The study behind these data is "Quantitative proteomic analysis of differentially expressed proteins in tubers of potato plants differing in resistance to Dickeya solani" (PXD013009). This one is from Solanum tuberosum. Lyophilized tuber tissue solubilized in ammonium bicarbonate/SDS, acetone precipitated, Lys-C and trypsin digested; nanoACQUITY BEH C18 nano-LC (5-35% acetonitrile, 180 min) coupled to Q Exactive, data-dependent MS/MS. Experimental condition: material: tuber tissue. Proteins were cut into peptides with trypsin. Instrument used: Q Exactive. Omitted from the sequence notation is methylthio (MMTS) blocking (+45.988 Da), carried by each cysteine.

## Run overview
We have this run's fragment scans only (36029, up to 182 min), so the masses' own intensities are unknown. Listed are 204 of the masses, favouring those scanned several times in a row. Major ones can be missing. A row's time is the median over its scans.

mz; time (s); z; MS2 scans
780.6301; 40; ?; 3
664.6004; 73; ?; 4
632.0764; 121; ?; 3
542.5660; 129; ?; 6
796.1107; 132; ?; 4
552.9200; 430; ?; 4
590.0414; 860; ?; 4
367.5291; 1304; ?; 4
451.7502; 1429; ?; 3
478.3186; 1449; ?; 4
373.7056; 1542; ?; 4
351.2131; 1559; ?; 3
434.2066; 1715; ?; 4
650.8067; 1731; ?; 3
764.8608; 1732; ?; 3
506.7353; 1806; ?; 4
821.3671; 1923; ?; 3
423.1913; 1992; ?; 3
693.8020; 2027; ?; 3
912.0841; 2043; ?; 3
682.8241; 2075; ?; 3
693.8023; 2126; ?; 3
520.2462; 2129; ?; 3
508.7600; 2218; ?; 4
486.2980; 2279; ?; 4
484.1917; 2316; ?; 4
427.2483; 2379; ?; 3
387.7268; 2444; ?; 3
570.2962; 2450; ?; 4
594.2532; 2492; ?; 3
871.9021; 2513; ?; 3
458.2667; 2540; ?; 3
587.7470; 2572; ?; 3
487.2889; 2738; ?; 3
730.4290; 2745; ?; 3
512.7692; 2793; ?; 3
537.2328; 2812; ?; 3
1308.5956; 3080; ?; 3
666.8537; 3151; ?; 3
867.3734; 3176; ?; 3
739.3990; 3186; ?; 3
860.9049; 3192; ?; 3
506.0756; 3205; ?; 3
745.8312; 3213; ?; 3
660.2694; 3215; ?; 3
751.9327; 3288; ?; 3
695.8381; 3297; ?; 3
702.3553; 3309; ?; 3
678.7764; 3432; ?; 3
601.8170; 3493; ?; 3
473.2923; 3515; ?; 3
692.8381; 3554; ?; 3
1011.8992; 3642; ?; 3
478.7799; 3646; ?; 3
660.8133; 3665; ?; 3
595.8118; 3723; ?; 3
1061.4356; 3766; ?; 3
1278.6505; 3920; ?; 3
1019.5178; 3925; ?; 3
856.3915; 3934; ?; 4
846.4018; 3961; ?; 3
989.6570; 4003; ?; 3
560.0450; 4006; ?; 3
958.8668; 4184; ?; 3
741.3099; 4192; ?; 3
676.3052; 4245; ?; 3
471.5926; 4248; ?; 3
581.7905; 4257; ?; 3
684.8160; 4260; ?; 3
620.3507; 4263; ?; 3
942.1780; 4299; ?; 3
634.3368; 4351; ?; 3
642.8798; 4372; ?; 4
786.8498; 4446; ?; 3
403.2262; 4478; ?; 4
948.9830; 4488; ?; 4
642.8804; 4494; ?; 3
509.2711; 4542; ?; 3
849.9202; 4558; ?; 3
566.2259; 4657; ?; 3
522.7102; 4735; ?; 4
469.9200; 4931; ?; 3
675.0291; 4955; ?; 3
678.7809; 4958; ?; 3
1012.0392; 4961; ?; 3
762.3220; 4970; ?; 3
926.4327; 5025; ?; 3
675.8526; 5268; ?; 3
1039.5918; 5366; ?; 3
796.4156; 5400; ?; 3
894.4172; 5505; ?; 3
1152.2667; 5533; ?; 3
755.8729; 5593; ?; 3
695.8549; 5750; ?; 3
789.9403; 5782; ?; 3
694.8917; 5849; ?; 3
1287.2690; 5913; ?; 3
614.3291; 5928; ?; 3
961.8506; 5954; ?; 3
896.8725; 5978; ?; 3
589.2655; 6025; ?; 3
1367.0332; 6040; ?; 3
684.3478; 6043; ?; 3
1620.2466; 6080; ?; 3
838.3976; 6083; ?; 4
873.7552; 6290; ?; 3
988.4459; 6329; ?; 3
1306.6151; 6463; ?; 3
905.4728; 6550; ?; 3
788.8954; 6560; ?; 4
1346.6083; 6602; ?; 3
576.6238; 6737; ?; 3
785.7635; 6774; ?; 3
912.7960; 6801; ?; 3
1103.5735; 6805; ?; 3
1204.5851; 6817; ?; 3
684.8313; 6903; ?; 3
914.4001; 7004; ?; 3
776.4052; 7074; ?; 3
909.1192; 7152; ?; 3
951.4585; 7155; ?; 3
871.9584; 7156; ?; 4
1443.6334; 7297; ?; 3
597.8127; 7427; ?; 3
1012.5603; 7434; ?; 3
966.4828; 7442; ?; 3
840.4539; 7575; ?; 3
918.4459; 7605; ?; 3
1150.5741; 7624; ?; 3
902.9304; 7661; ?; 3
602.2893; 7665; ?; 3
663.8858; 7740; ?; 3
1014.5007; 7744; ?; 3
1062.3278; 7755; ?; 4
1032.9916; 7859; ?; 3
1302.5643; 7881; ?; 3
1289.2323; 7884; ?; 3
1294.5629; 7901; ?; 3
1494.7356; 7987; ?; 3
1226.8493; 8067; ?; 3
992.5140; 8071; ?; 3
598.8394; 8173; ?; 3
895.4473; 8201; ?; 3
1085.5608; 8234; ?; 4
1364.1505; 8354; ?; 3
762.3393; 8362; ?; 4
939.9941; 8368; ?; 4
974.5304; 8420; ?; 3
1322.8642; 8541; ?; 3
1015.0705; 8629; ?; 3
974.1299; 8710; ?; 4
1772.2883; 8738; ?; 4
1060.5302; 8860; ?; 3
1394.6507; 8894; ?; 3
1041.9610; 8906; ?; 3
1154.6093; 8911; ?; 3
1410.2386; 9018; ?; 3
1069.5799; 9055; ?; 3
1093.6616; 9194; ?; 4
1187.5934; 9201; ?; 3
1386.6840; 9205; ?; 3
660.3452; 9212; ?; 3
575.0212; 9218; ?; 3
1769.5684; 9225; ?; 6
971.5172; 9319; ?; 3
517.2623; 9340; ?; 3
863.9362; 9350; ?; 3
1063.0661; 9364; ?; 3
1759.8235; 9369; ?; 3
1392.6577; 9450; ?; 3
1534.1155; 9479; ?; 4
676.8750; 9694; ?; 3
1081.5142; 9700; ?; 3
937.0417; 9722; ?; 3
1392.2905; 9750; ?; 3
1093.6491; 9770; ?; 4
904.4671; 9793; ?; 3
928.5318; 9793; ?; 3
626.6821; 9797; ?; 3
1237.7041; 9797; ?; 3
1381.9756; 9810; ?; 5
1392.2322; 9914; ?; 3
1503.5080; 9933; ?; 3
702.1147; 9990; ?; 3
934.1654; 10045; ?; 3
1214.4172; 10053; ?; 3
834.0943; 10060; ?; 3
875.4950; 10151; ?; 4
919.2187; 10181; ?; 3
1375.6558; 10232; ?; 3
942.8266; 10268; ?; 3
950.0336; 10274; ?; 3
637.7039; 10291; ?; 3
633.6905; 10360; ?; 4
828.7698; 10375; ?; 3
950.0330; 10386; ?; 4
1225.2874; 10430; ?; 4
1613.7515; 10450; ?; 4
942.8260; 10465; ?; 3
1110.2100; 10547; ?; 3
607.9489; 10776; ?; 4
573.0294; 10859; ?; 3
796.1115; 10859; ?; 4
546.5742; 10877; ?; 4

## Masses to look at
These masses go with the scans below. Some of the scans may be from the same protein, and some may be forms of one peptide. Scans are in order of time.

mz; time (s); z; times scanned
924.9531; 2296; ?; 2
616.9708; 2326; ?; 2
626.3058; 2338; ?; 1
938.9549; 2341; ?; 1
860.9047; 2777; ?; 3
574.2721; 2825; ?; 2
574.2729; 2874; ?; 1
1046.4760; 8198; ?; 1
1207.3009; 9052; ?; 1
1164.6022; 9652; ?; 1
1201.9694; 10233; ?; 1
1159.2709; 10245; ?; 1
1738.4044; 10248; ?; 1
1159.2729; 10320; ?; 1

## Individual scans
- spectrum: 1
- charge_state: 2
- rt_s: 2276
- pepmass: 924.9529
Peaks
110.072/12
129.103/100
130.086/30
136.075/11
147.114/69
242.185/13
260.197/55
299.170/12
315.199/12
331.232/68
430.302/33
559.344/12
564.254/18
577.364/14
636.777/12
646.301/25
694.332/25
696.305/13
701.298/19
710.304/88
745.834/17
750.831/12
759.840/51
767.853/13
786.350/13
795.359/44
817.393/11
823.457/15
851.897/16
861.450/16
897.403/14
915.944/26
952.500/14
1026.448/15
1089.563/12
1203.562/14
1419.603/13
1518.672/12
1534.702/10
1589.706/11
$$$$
What it could be:
  KSVSEDNHETYEVALK (99%)
Peak labels: 110.072 (immonium H) | 129.103 (y1-H2O) | 130.086 (y1-NH3) | 136.075 (immonium Y) | 147.114 (y1) | 242.185 (y2-H2O) | 260.197 (y2) | 315.199 (b3) | 331.232 (y3) | 430.302 (y4) | 559.344 (y5) | 564.254 (b10 2+) | 636.777 (b11-H2O 2+) | 646.301 (b6) | 701.298 (b12-H2O 2+) | 710.304 (b12 2+) | 750.831 (b13-H2O 2+) | 759.840 (b13 2+) | 767.853 (y13 2+) | 786.350 (b14-H2O 2+) | 795.359 (b14 2+) | 817.393 (y14 2+) | 823.457 (y7) | 851.897 (b15 2+) | 897.403 (b8) | 915.944 (precursor-H2O 2+) | 952.500 (y8) | 1026.448 (b9) | 1089.563 (y9) | 1419.603 (b12) | 1518.672 (b13) | 1534.702 (y13) | 1589.706 (b14)

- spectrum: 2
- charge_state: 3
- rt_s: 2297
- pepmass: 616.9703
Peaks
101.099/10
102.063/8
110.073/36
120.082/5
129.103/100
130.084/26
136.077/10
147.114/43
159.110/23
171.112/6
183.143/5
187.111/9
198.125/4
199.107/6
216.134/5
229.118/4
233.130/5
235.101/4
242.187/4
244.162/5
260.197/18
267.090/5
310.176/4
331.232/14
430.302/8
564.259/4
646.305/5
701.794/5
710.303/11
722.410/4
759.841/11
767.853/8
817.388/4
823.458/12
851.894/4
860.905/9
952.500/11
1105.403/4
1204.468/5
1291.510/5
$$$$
Same neutral mass as scan 1, in a different charge state and at about the same time. Recurring here: that scan's y1, y2, y3, y4, y7, y8, y13 2+ and y14 2+.
What it could be:
  KSVSEDNHETYEVALK (99%)
Peak labels: 110.073 (immonium H) | 129.103 (y1-H2O) | 130.084 (y1-NH3) | 136.077 (immonium Y) | 147.114 (y1) | 171.112 (internal VA) | 198.125 (b2-H2O) | 199.107 (b2-NH3) | 216.134 (b2) | 229.118 (internal EV) | 242.187 (y2-H2O) | 260.197 (y2) | 331.232 (y3) | 430.302 (y4) | 564.259 (b10 2+) | 646.305 (b6) | 701.794 (b12-NH3 2+) | 710.303 (b12 2+) | 722.410 (y6) | 759.841 (b13 2+) | 767.853 (y13 2+) | 817.388 (y14 2+) | 823.458 (y7) | 851.894 (b15 2+) | 860.905 (y15 2+) | 952.500 (y8)

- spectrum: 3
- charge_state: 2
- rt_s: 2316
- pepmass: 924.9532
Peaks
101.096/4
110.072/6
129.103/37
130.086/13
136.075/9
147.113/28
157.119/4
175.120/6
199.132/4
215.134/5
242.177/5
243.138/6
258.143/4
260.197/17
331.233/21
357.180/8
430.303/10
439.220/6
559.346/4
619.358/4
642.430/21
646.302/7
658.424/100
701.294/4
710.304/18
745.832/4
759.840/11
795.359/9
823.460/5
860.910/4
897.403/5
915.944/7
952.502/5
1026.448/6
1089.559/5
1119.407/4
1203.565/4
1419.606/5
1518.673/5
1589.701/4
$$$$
Same precursor as scan 1. Recurring here: that scan's y1, y2, y3, y4, y5, y7, y8 and y9.
What it could be:
  KSVSEDNHETYEVALK (99%)
Peak labels: 110.072 (immonium H) | 129.103 (y1-H2O) | 130.086 (y1-NH3) | 136.075 (immonium Y) | 147.113 (y1) | 260.197 (y2) | 331.233 (y3) | 430.303 (y4) | 559.346 (y5) | 646.302 (b6) | 701.294 (b12-H2O 2+) | 710.304 (b12 2+) | 759.840 (b13 2+) | 795.359 (b14 2+) | 823.460 (y7) | 860.910 (y15 2+) | 897.403 (b8) | 915.944 (precursor-H2O 2+) | 952.502 (y8) | 1026.448 (b9) | 1089.559 (y9) | 1419.606 (b12) | 1518.673 (b13) | 1589.701 (b14)

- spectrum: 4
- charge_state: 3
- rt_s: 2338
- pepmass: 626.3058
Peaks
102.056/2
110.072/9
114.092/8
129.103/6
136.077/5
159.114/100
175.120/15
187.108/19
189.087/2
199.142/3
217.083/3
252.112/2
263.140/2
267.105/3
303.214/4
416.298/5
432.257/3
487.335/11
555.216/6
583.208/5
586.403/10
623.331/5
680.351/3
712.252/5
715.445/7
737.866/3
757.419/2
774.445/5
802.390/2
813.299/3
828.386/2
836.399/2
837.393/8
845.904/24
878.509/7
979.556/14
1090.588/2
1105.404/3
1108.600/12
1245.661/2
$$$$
What it could be:
  SVSEDNHETYEVALKR (99%)
Peak labels: 102.056 (immonium E) | 110.072 (immonium H) | 136.077 (immonium Y) | 159.114 (a2) | 175.120 (y1) | 187.108 (b2) | 189.087 (internal SE-CO) | 217.083 (internal SE) | 303.214 (y2) | 416.298 (y3) | 487.335 (y4) | 586.403 (y5) | 623.331 (y10 2+) | 680.351 (y11 2+) | 715.445 (y6) | 737.866 (y12 2+) | 802.390 (y13 2+) | 837.393 (y14-NH3 2+) | 845.904 (y14 2+) | 878.509 (y7) | 979.556 (y8) | 1090.588 (y9-H2O) | 1108.600 (y9) | 1245.661 (y10)

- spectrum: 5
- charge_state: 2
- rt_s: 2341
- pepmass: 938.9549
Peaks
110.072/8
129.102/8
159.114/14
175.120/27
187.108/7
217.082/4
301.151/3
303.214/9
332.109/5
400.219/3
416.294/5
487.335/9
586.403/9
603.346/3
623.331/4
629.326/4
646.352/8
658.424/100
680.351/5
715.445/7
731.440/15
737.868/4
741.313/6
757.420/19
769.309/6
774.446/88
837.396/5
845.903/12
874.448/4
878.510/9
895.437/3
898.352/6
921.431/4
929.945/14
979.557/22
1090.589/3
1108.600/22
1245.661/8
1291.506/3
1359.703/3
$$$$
Same neutral mass as scan 4, at another charge and at about the same time. The peaks in common include scan 4's y7, y8, y9, y10, y10 2+, y11 2+, y12 2+ and y14 2+.
What it could be:
  SVSEDNHETYEVALKR (99%)
Peak labels: 110.072 (immonium H) | 159.114 (a2) | 175.120 (y1) | 187.108 (b2) | 217.082 (internal SE) | 303.214 (y2) | 332.109 (internal SED) | 416.294 (y3) | 487.335 (y4) | 586.403 (y5) | 623.331 (y10 2+) | 680.351 (y11 2+) | 715.445 (y6) | 737.868 (y12 2+) | 741.313 (a7) | 769.309 (b7) | 837.396 (y14-NH3 2+) | 845.903 (y14 2+) | 878.510 (y7) | 895.437 (y15 2+) | 898.352 (b8) | 929.945 (precursor-H2O 2+) | 979.557 (y8) | 1090.589 (y9-H2O) | 1108.600 (y9) | 1245.661 (y10) | 1291.506 (b11) | 1359.703 (y11)

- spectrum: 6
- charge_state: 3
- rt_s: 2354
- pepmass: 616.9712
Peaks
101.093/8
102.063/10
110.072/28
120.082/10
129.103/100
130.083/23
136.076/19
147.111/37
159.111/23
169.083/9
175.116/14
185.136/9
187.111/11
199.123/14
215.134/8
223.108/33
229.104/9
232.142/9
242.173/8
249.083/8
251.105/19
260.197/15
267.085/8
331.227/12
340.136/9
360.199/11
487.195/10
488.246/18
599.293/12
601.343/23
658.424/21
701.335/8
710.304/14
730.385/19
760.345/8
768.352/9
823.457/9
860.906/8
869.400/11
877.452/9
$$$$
Same neutral mass as scan 3, in a different charge state. Recurring here: that scan's b12 2+, y1, y2, y7 and y15 2+.
What it could be:
  KSVSEDNHETYEVALK (85%)
  anything else (15%)
Peak labels: 110.072 (immonium H) | 129.103 (y1-H2O) | 136.076 (immonium Y) | 147.111 (y1) | 260.197 (y2) | 710.304 (b12 2+) | 760.345 (b7) | 823.457 (y7) | 860.906 (y15 2+)

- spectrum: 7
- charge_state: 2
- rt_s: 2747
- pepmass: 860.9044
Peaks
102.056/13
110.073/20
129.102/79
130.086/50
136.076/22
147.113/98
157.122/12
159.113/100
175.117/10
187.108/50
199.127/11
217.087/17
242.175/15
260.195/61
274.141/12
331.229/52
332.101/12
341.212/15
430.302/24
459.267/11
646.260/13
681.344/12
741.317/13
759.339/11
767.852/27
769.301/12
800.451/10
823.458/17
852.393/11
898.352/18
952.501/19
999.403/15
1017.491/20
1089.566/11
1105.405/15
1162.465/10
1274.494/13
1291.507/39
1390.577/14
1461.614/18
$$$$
Relative to scan 2, the neutral mass is about 128.09 Da lighter. Recurring here: scan 2's y1, y2, y4, y7, y8 and y13 2+. Shifted by that mass, divided by the ion's charge: that scan's b12 2+ to 646.260 (b11 2+ here).
What it could be:
  SVSEDNHETYEVALK (99%)
Peak labels: 102.056 (immonium E) | 110.073 (immonium H) | 129.102 (y1-H2O) | 130.086 (y1-NH3) | 136.076 (immonium Y) | 147.113 (y1) | 159.113 (a2) | 187.108 (b2) | 260.195 (y2) | 274.141 (b3) | 430.302 (y4) | 646.260 (b11 2+) | 759.339 (y13-NH3 2+) | 767.852 (y13 2+) | 823.458 (y7) | 852.393 (precursor-NH3 2+) | 898.352 (b8) | 952.501 (y8) | 999.403 (b9) | 1089.566 (y9) | 1162.465 (b10) | 1274.494 (b11-NH3) | 1291.507 (b11) | 1390.577 (b12) | 1461.614 (b13)

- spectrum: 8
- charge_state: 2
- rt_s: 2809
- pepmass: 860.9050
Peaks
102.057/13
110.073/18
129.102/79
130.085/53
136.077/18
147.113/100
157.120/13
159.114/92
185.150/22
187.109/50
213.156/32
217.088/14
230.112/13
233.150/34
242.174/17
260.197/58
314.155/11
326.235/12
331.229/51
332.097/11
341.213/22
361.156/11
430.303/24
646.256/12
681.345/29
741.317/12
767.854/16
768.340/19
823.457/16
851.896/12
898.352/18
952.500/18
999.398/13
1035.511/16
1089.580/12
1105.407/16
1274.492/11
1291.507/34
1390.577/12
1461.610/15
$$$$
Same precursor as scan 7. Recurring here: that scan's b12, b13, y1, y2, y4, y7, y8 and y13 2+.
What it could be:
  SVSEDNHETYEVALK (99%)
Peak labels: 110.073 (immonium H) | 129.102 (y1-H2O) | 130.085 (y1-NH3) | 136.077 (immonium Y) | 147.113 (y1) | 159.114 (a2) | 187.109 (b2) | 260.197 (y2) | 430.303 (y4) | 646.256 (b11 2+) | 767.854 (y13 2+) | 823.457 (y7) | 851.896 (precursor-H2O 2+) | 898.352 (b8) | 952.500 (y8) | 999.398 (b9) | 1274.492 (b11-NH3) | 1291.507 (b11) | 1390.577 (b12) | 1461.610 (b13)

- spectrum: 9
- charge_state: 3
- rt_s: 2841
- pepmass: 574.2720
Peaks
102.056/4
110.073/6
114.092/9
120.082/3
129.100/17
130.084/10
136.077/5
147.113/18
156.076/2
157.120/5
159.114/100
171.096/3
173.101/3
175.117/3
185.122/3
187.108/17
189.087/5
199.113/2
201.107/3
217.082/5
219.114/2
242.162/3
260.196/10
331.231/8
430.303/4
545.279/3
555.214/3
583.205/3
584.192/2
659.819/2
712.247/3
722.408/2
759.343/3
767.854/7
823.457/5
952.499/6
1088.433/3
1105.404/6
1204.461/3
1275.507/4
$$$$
The same neutral mass as scan 7, at another charge, but 2 min later. Shared peaks include scan 7's b2, y1, y2, y4, y7, y8 and y13 2+.
What it could be:
  SVSEDNHETYEVALK (99%)
Peak labels: 102.056 (immonium E) | 110.073 (immonium H) | 130.084 (y1-NH3) | 136.077 (immonium Y) | 147.113 (y1) | 159.114 (a2) | 187.108 (b2) | 189.087 (internal SE-CO) | 217.082 (internal SE) | 260.196 (y2) | 331.231 (y3) | 430.303 (y4) | 545.279 (y9 2+) | 659.819 (y11 2+) | 722.408 (y6) | 759.343 (y13-NH3 2+) | 767.854 (y13 2+) | 823.457 (y7) | 952.499 (y8)

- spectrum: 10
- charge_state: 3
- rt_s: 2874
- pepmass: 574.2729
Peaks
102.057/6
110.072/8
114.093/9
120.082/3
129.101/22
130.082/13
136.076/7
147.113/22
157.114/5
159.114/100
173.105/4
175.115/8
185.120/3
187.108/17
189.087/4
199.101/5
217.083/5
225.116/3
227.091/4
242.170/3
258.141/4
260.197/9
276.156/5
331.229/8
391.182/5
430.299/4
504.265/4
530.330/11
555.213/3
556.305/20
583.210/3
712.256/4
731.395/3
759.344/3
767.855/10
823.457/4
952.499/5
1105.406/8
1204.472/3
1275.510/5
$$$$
The same neutral mass as scan 8, in a different charge state. Shared peaks include scan 8's b2, y1, y2, y4, y7, y8 and y13 2+.
What it could be:
  SVSEDNHETYEVALK (99%)
Peak labels: 102.057 (immonium E) | 110.072 (immonium H) | 129.101 (y1-H2O) | 136.076 (immonium Y) | 147.113 (y1) | 159.114 (a2) | 187.108 (b2) | 189.087 (internal SE-CO) | 217.083 (internal SE) | 260.197 (y2) | 430.299 (y4) | 759.344 (y13-NH3 2+) | 767.855 (y13 2+) | 823.457 (y7) | 952.499 (y8)

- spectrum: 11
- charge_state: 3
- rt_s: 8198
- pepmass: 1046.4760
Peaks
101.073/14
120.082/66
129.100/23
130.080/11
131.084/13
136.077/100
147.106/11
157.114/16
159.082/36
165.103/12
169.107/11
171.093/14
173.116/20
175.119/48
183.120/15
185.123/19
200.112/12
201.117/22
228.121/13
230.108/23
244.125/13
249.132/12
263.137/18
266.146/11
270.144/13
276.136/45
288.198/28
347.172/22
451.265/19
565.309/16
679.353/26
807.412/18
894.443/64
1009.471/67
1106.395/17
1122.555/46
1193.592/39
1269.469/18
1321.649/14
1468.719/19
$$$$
What it could be:
  SAASSYM(+15.99)NDYYLSTVFQALDSQNNYLR (99%)
Peak labels: 120.082 (immonium F) | 131.084 (a2) | 136.077 (immonium Y) | 175.119 (y1) | 276.136 (internal FQ) | 347.172 (internal FQA) | 451.265 (y3) | 565.309 (y4) | 679.353 (y5) | 807.412 (y6) | 894.443 (y7) | 1009.471 (y8) | 1122.555 (y9) | 1193.592 (y10) | 1269.469 (b11) | 1321.649 (y11) | 1468.719 (y12)

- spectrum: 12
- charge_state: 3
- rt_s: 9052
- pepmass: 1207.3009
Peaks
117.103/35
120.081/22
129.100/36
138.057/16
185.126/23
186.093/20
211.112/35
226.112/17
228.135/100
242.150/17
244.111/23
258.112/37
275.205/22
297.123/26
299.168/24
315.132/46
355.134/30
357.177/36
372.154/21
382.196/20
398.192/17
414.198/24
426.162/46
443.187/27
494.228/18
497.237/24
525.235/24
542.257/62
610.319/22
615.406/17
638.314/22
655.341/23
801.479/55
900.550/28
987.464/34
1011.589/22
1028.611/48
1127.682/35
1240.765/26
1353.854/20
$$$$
What it could be:
  VQENALTGTATTFDDASVANM(+15.99)ILLVQVGENLLKK (90%)
Peak labels: 120.081 (immonium F) | 228.135 (b2) | 275.205 (y2) | 315.132 (internal ENA) | 357.177 (b3) | 372.154 (internal QEN) | 414.198 (internal QVGE) | 443.187 (internal QENA) | 525.235 (b5-NH3) | 542.257 (b5) | 638.314 (b6-NH3) | 655.341 (b6) | 801.479 (y7) | 900.550 (y8) | 1011.589 (y9-NH3) | 1028.611 (y9) | 1127.682 (y10) | 1240.765 (y11) | 1353.854 (y12)

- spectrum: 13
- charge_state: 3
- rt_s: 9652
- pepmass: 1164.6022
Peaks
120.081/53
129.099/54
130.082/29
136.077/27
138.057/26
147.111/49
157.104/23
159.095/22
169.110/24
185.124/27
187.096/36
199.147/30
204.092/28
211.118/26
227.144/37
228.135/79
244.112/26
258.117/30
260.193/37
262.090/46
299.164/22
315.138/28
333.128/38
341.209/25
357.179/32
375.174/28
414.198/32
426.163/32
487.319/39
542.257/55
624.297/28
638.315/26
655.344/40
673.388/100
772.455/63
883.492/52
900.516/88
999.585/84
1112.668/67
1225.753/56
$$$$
Against scan 12, the neutral mass is about 128.10 Da lighter. The peaks in common include scan 12's b2, b3, b5 and b6. Shifted by that mass: that scan's y2 to 147.111 (y1 here), y7 to 673.388 (y6 here), y8 to 772.455 (y7 here), y9 to 900.516 (y8 here), y10 to 999.585 (y9 here).
What it could be:
  VQENALTGTATTFDDASVANM(+15.99)ILLVQVGENLLK (90%)
Peak labels: 120.081 (immonium F) | 147.111 (y1) | 228.135 (b2) | 260.193 (y2) | 357.179 (b3) | 414.198 (internal QVGE) | 487.319 (y4) | 542.257 (b5) | 638.315 (b6-NH3) | 655.344 (b6) | 673.388 (y6) | 772.455 (y7) | 883.492 (y8-NH3) | 900.516 (y8) | 999.585 (y9) | 1112.668 (y10) | 1225.753 (y11)

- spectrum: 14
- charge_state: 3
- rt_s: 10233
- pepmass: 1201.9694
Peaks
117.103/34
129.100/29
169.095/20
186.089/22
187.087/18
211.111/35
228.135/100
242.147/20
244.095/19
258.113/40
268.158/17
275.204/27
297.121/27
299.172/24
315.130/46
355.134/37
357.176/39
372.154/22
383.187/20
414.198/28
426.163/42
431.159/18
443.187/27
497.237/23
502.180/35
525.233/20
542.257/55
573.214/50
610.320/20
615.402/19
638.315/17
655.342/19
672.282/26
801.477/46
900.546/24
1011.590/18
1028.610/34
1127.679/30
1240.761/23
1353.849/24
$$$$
Against scan 12, this peptide measures about 15.99 Da lighter. Recurring here: that scan's b6, y2, y7, y8, y9, y10, y11 and y12.
What it could be:
  VQENALTGTATTFDDASVANMILLVQVGENLLKK (90%)
Peak labels: 186.089 (internal NA) | 211.111 (b2-NH3) | 228.135 (b2) | 275.204 (y2) | 297.121 (internal ENA-H2O) | 299.172 (internal NAL) | 315.130 (internal ENA) | 357.176 (b3) | 372.154 (internal QEN) | 414.198 (internal QVGE) | 443.187 (internal QENA) | 525.233 (b5-NH3) | 542.257 (b5) | 638.315 (b6-NH3) | 655.342 (b6) | 801.477 (y7) | 900.546 (y8) | 1011.590 (y9-NH3) | 1028.610 (y9) | 1127.679 (y10) | 1240.761 (y11) | 1353.849 (y12)

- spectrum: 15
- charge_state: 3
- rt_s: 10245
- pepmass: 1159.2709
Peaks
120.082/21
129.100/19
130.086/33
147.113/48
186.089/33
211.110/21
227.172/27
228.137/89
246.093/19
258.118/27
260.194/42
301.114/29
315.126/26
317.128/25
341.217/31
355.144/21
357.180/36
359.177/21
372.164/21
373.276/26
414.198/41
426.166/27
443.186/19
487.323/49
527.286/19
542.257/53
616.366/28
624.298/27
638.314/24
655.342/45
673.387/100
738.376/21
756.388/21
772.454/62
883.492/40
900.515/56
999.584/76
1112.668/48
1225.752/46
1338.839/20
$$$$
Against scan 13, this peptide measures about 15.99 Da lighter. Shared peaks include scan 13's y2, y4, y6, y7, y8, y9, y10 and y11.
What it could be:
  VQENALTGTATTFDDASVANMILLVQVGENLLK (99%)
Peak labels: 120.082 (immonium F) | 130.086 (y1-NH3) | 147.113 (y1) | 186.089 (internal NA) | 211.110 (b2-NH3) | 228.137 (b2) | 246.093 (internal NM) | 260.194 (y2) | 301.114 (internal GEN) | 317.128 (internal ANM) | 341.217 (internal LVQ) | 357.180 (b3) | 359.177 (internal NMI) | 414.198 (internal QVGE) | 443.186 (internal QENA) | 487.323 (y4) | 542.257 (b5) | 616.366 (y5) | 638.314 (b6-NH3) | 655.342 (b6) | 673.387 (y6) | 738.376 (b7-H2O) | 756.388 (b7) | 772.454 (y7) | 883.492 (y8-NH3) | 900.515 (y8) | 999.584 (y9) | 1112.668 (y10) | 1225.752 (y11) | 1338.839 (y12)

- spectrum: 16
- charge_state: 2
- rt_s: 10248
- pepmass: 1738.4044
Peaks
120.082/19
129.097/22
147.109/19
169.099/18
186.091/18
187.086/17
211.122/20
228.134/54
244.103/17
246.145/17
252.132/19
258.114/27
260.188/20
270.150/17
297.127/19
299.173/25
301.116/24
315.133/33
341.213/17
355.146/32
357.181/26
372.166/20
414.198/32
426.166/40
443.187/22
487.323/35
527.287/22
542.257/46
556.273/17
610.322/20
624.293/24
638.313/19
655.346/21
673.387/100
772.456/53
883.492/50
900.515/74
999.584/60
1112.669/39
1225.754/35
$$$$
The same neutral mass as scan 15, at another charge and at about the same time. Shared peaks include that scan's b6, y4, y6, y7, y8, y9, y10 and y11.
What it could be:
  VQENALTGTATTFDDASVANMILLVQVGENLLK (90%)
Peak labels: 120.082 (immonium F) | 228.134 (b2) | 299.173 (internal NAL) | 301.116 (internal GEN) | 315.133 (internal ENA) | 357.181 (b3) | 414.198 (internal QVGE) | 443.187 (internal QENA) | 487.323 (y4) | 542.257 (b5) | 638.313 (b6-NH3) | 655.346 (b6) | 673.387 (y6) | 772.456 (y7) | 883.492 (y8-NH3) | 900.515 (y8) | 999.584 (y9) | 1112.669 (y10) | 1225.754 (y11)

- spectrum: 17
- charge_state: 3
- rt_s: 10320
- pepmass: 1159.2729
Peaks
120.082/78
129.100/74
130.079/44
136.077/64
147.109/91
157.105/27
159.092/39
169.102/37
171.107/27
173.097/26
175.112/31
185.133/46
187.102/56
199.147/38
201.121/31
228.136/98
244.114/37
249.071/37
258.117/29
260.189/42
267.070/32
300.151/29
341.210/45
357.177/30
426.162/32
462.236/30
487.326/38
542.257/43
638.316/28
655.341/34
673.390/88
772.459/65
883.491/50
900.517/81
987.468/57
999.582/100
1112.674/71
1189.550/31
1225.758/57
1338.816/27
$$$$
The same neutral mass as scan 16, at another charge. Shared peaks include scan 16's b6, y4, y6, y7, y8, y9, y10 and y11.
What it could be:
  VQENALTGTATTFDDASVANMILLVQVGENLLK (90%)
Peak labels: 120.082 (immonium F) | 228.136 (b2) | 357.177 (b3) | 487.326 (y4) | 542.257 (b5) | 638.316 (b6-NH3) | 655.341 (b6) | 673.390 (y6) | 772.459 (y7) | 883.491 (y8-NH3) | 900.517 (y8) | 999.582 (y9) | 1112.674 (y10) | 1225.758 (y11) | 1338.816 (y12)

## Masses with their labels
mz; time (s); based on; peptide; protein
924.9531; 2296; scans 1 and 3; KSVSEDNHETYEVALK; pat3-k1
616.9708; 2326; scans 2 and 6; KSVSEDNHETYEVALK; pat3-k1
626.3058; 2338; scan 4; SVSEDNHETYEVALKR; pat3-k1
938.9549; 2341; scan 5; SVSEDNHETYEVALKR; pat3-k1
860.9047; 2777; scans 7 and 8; SVSEDNHETYEVALK; pat3-k1
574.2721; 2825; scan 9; SVSEDNHETYEVALK; pat3-k1
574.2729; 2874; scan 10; SVSEDNHETYEVALK; pat3-k1
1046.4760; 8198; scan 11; SAASSYM(+15.99)NDYYLSTVFQALDSQNNYLR; pat3-k1
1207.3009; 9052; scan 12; VQENALTGTATTFDDASVANM(+15.99)ILLVQVGENLLKK; pat3-k1
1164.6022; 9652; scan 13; VQENALTGTATTFDDASVANM(+15.99)ILLVQVGENLLK; pat3-k1
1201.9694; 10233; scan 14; VQENALTGTATTFDDASVANMILLVQVGENLLKK; pat3-k1
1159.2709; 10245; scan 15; VQENALTGTATTFDDASVANMILLVQVGENLLK; pat3-k1
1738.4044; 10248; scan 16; VQENALTGTATTFDDASVANMILLVQVGENLLK; pat3-k1
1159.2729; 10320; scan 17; VQENALTGTATTFDDASVANMILLVQVGENLLK; pat3-k1

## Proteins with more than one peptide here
- Scans 1, 2, 3, 4, 5, 6, 7, 8, 9, 10, 11, 12, 13, 14, 15, 16 and 17: 6 peptides of Probable inactive patatin-3-Kuras 1 (pat3-k1, Q3YJS9). These scans cover residues 280-356 of its 374 residues.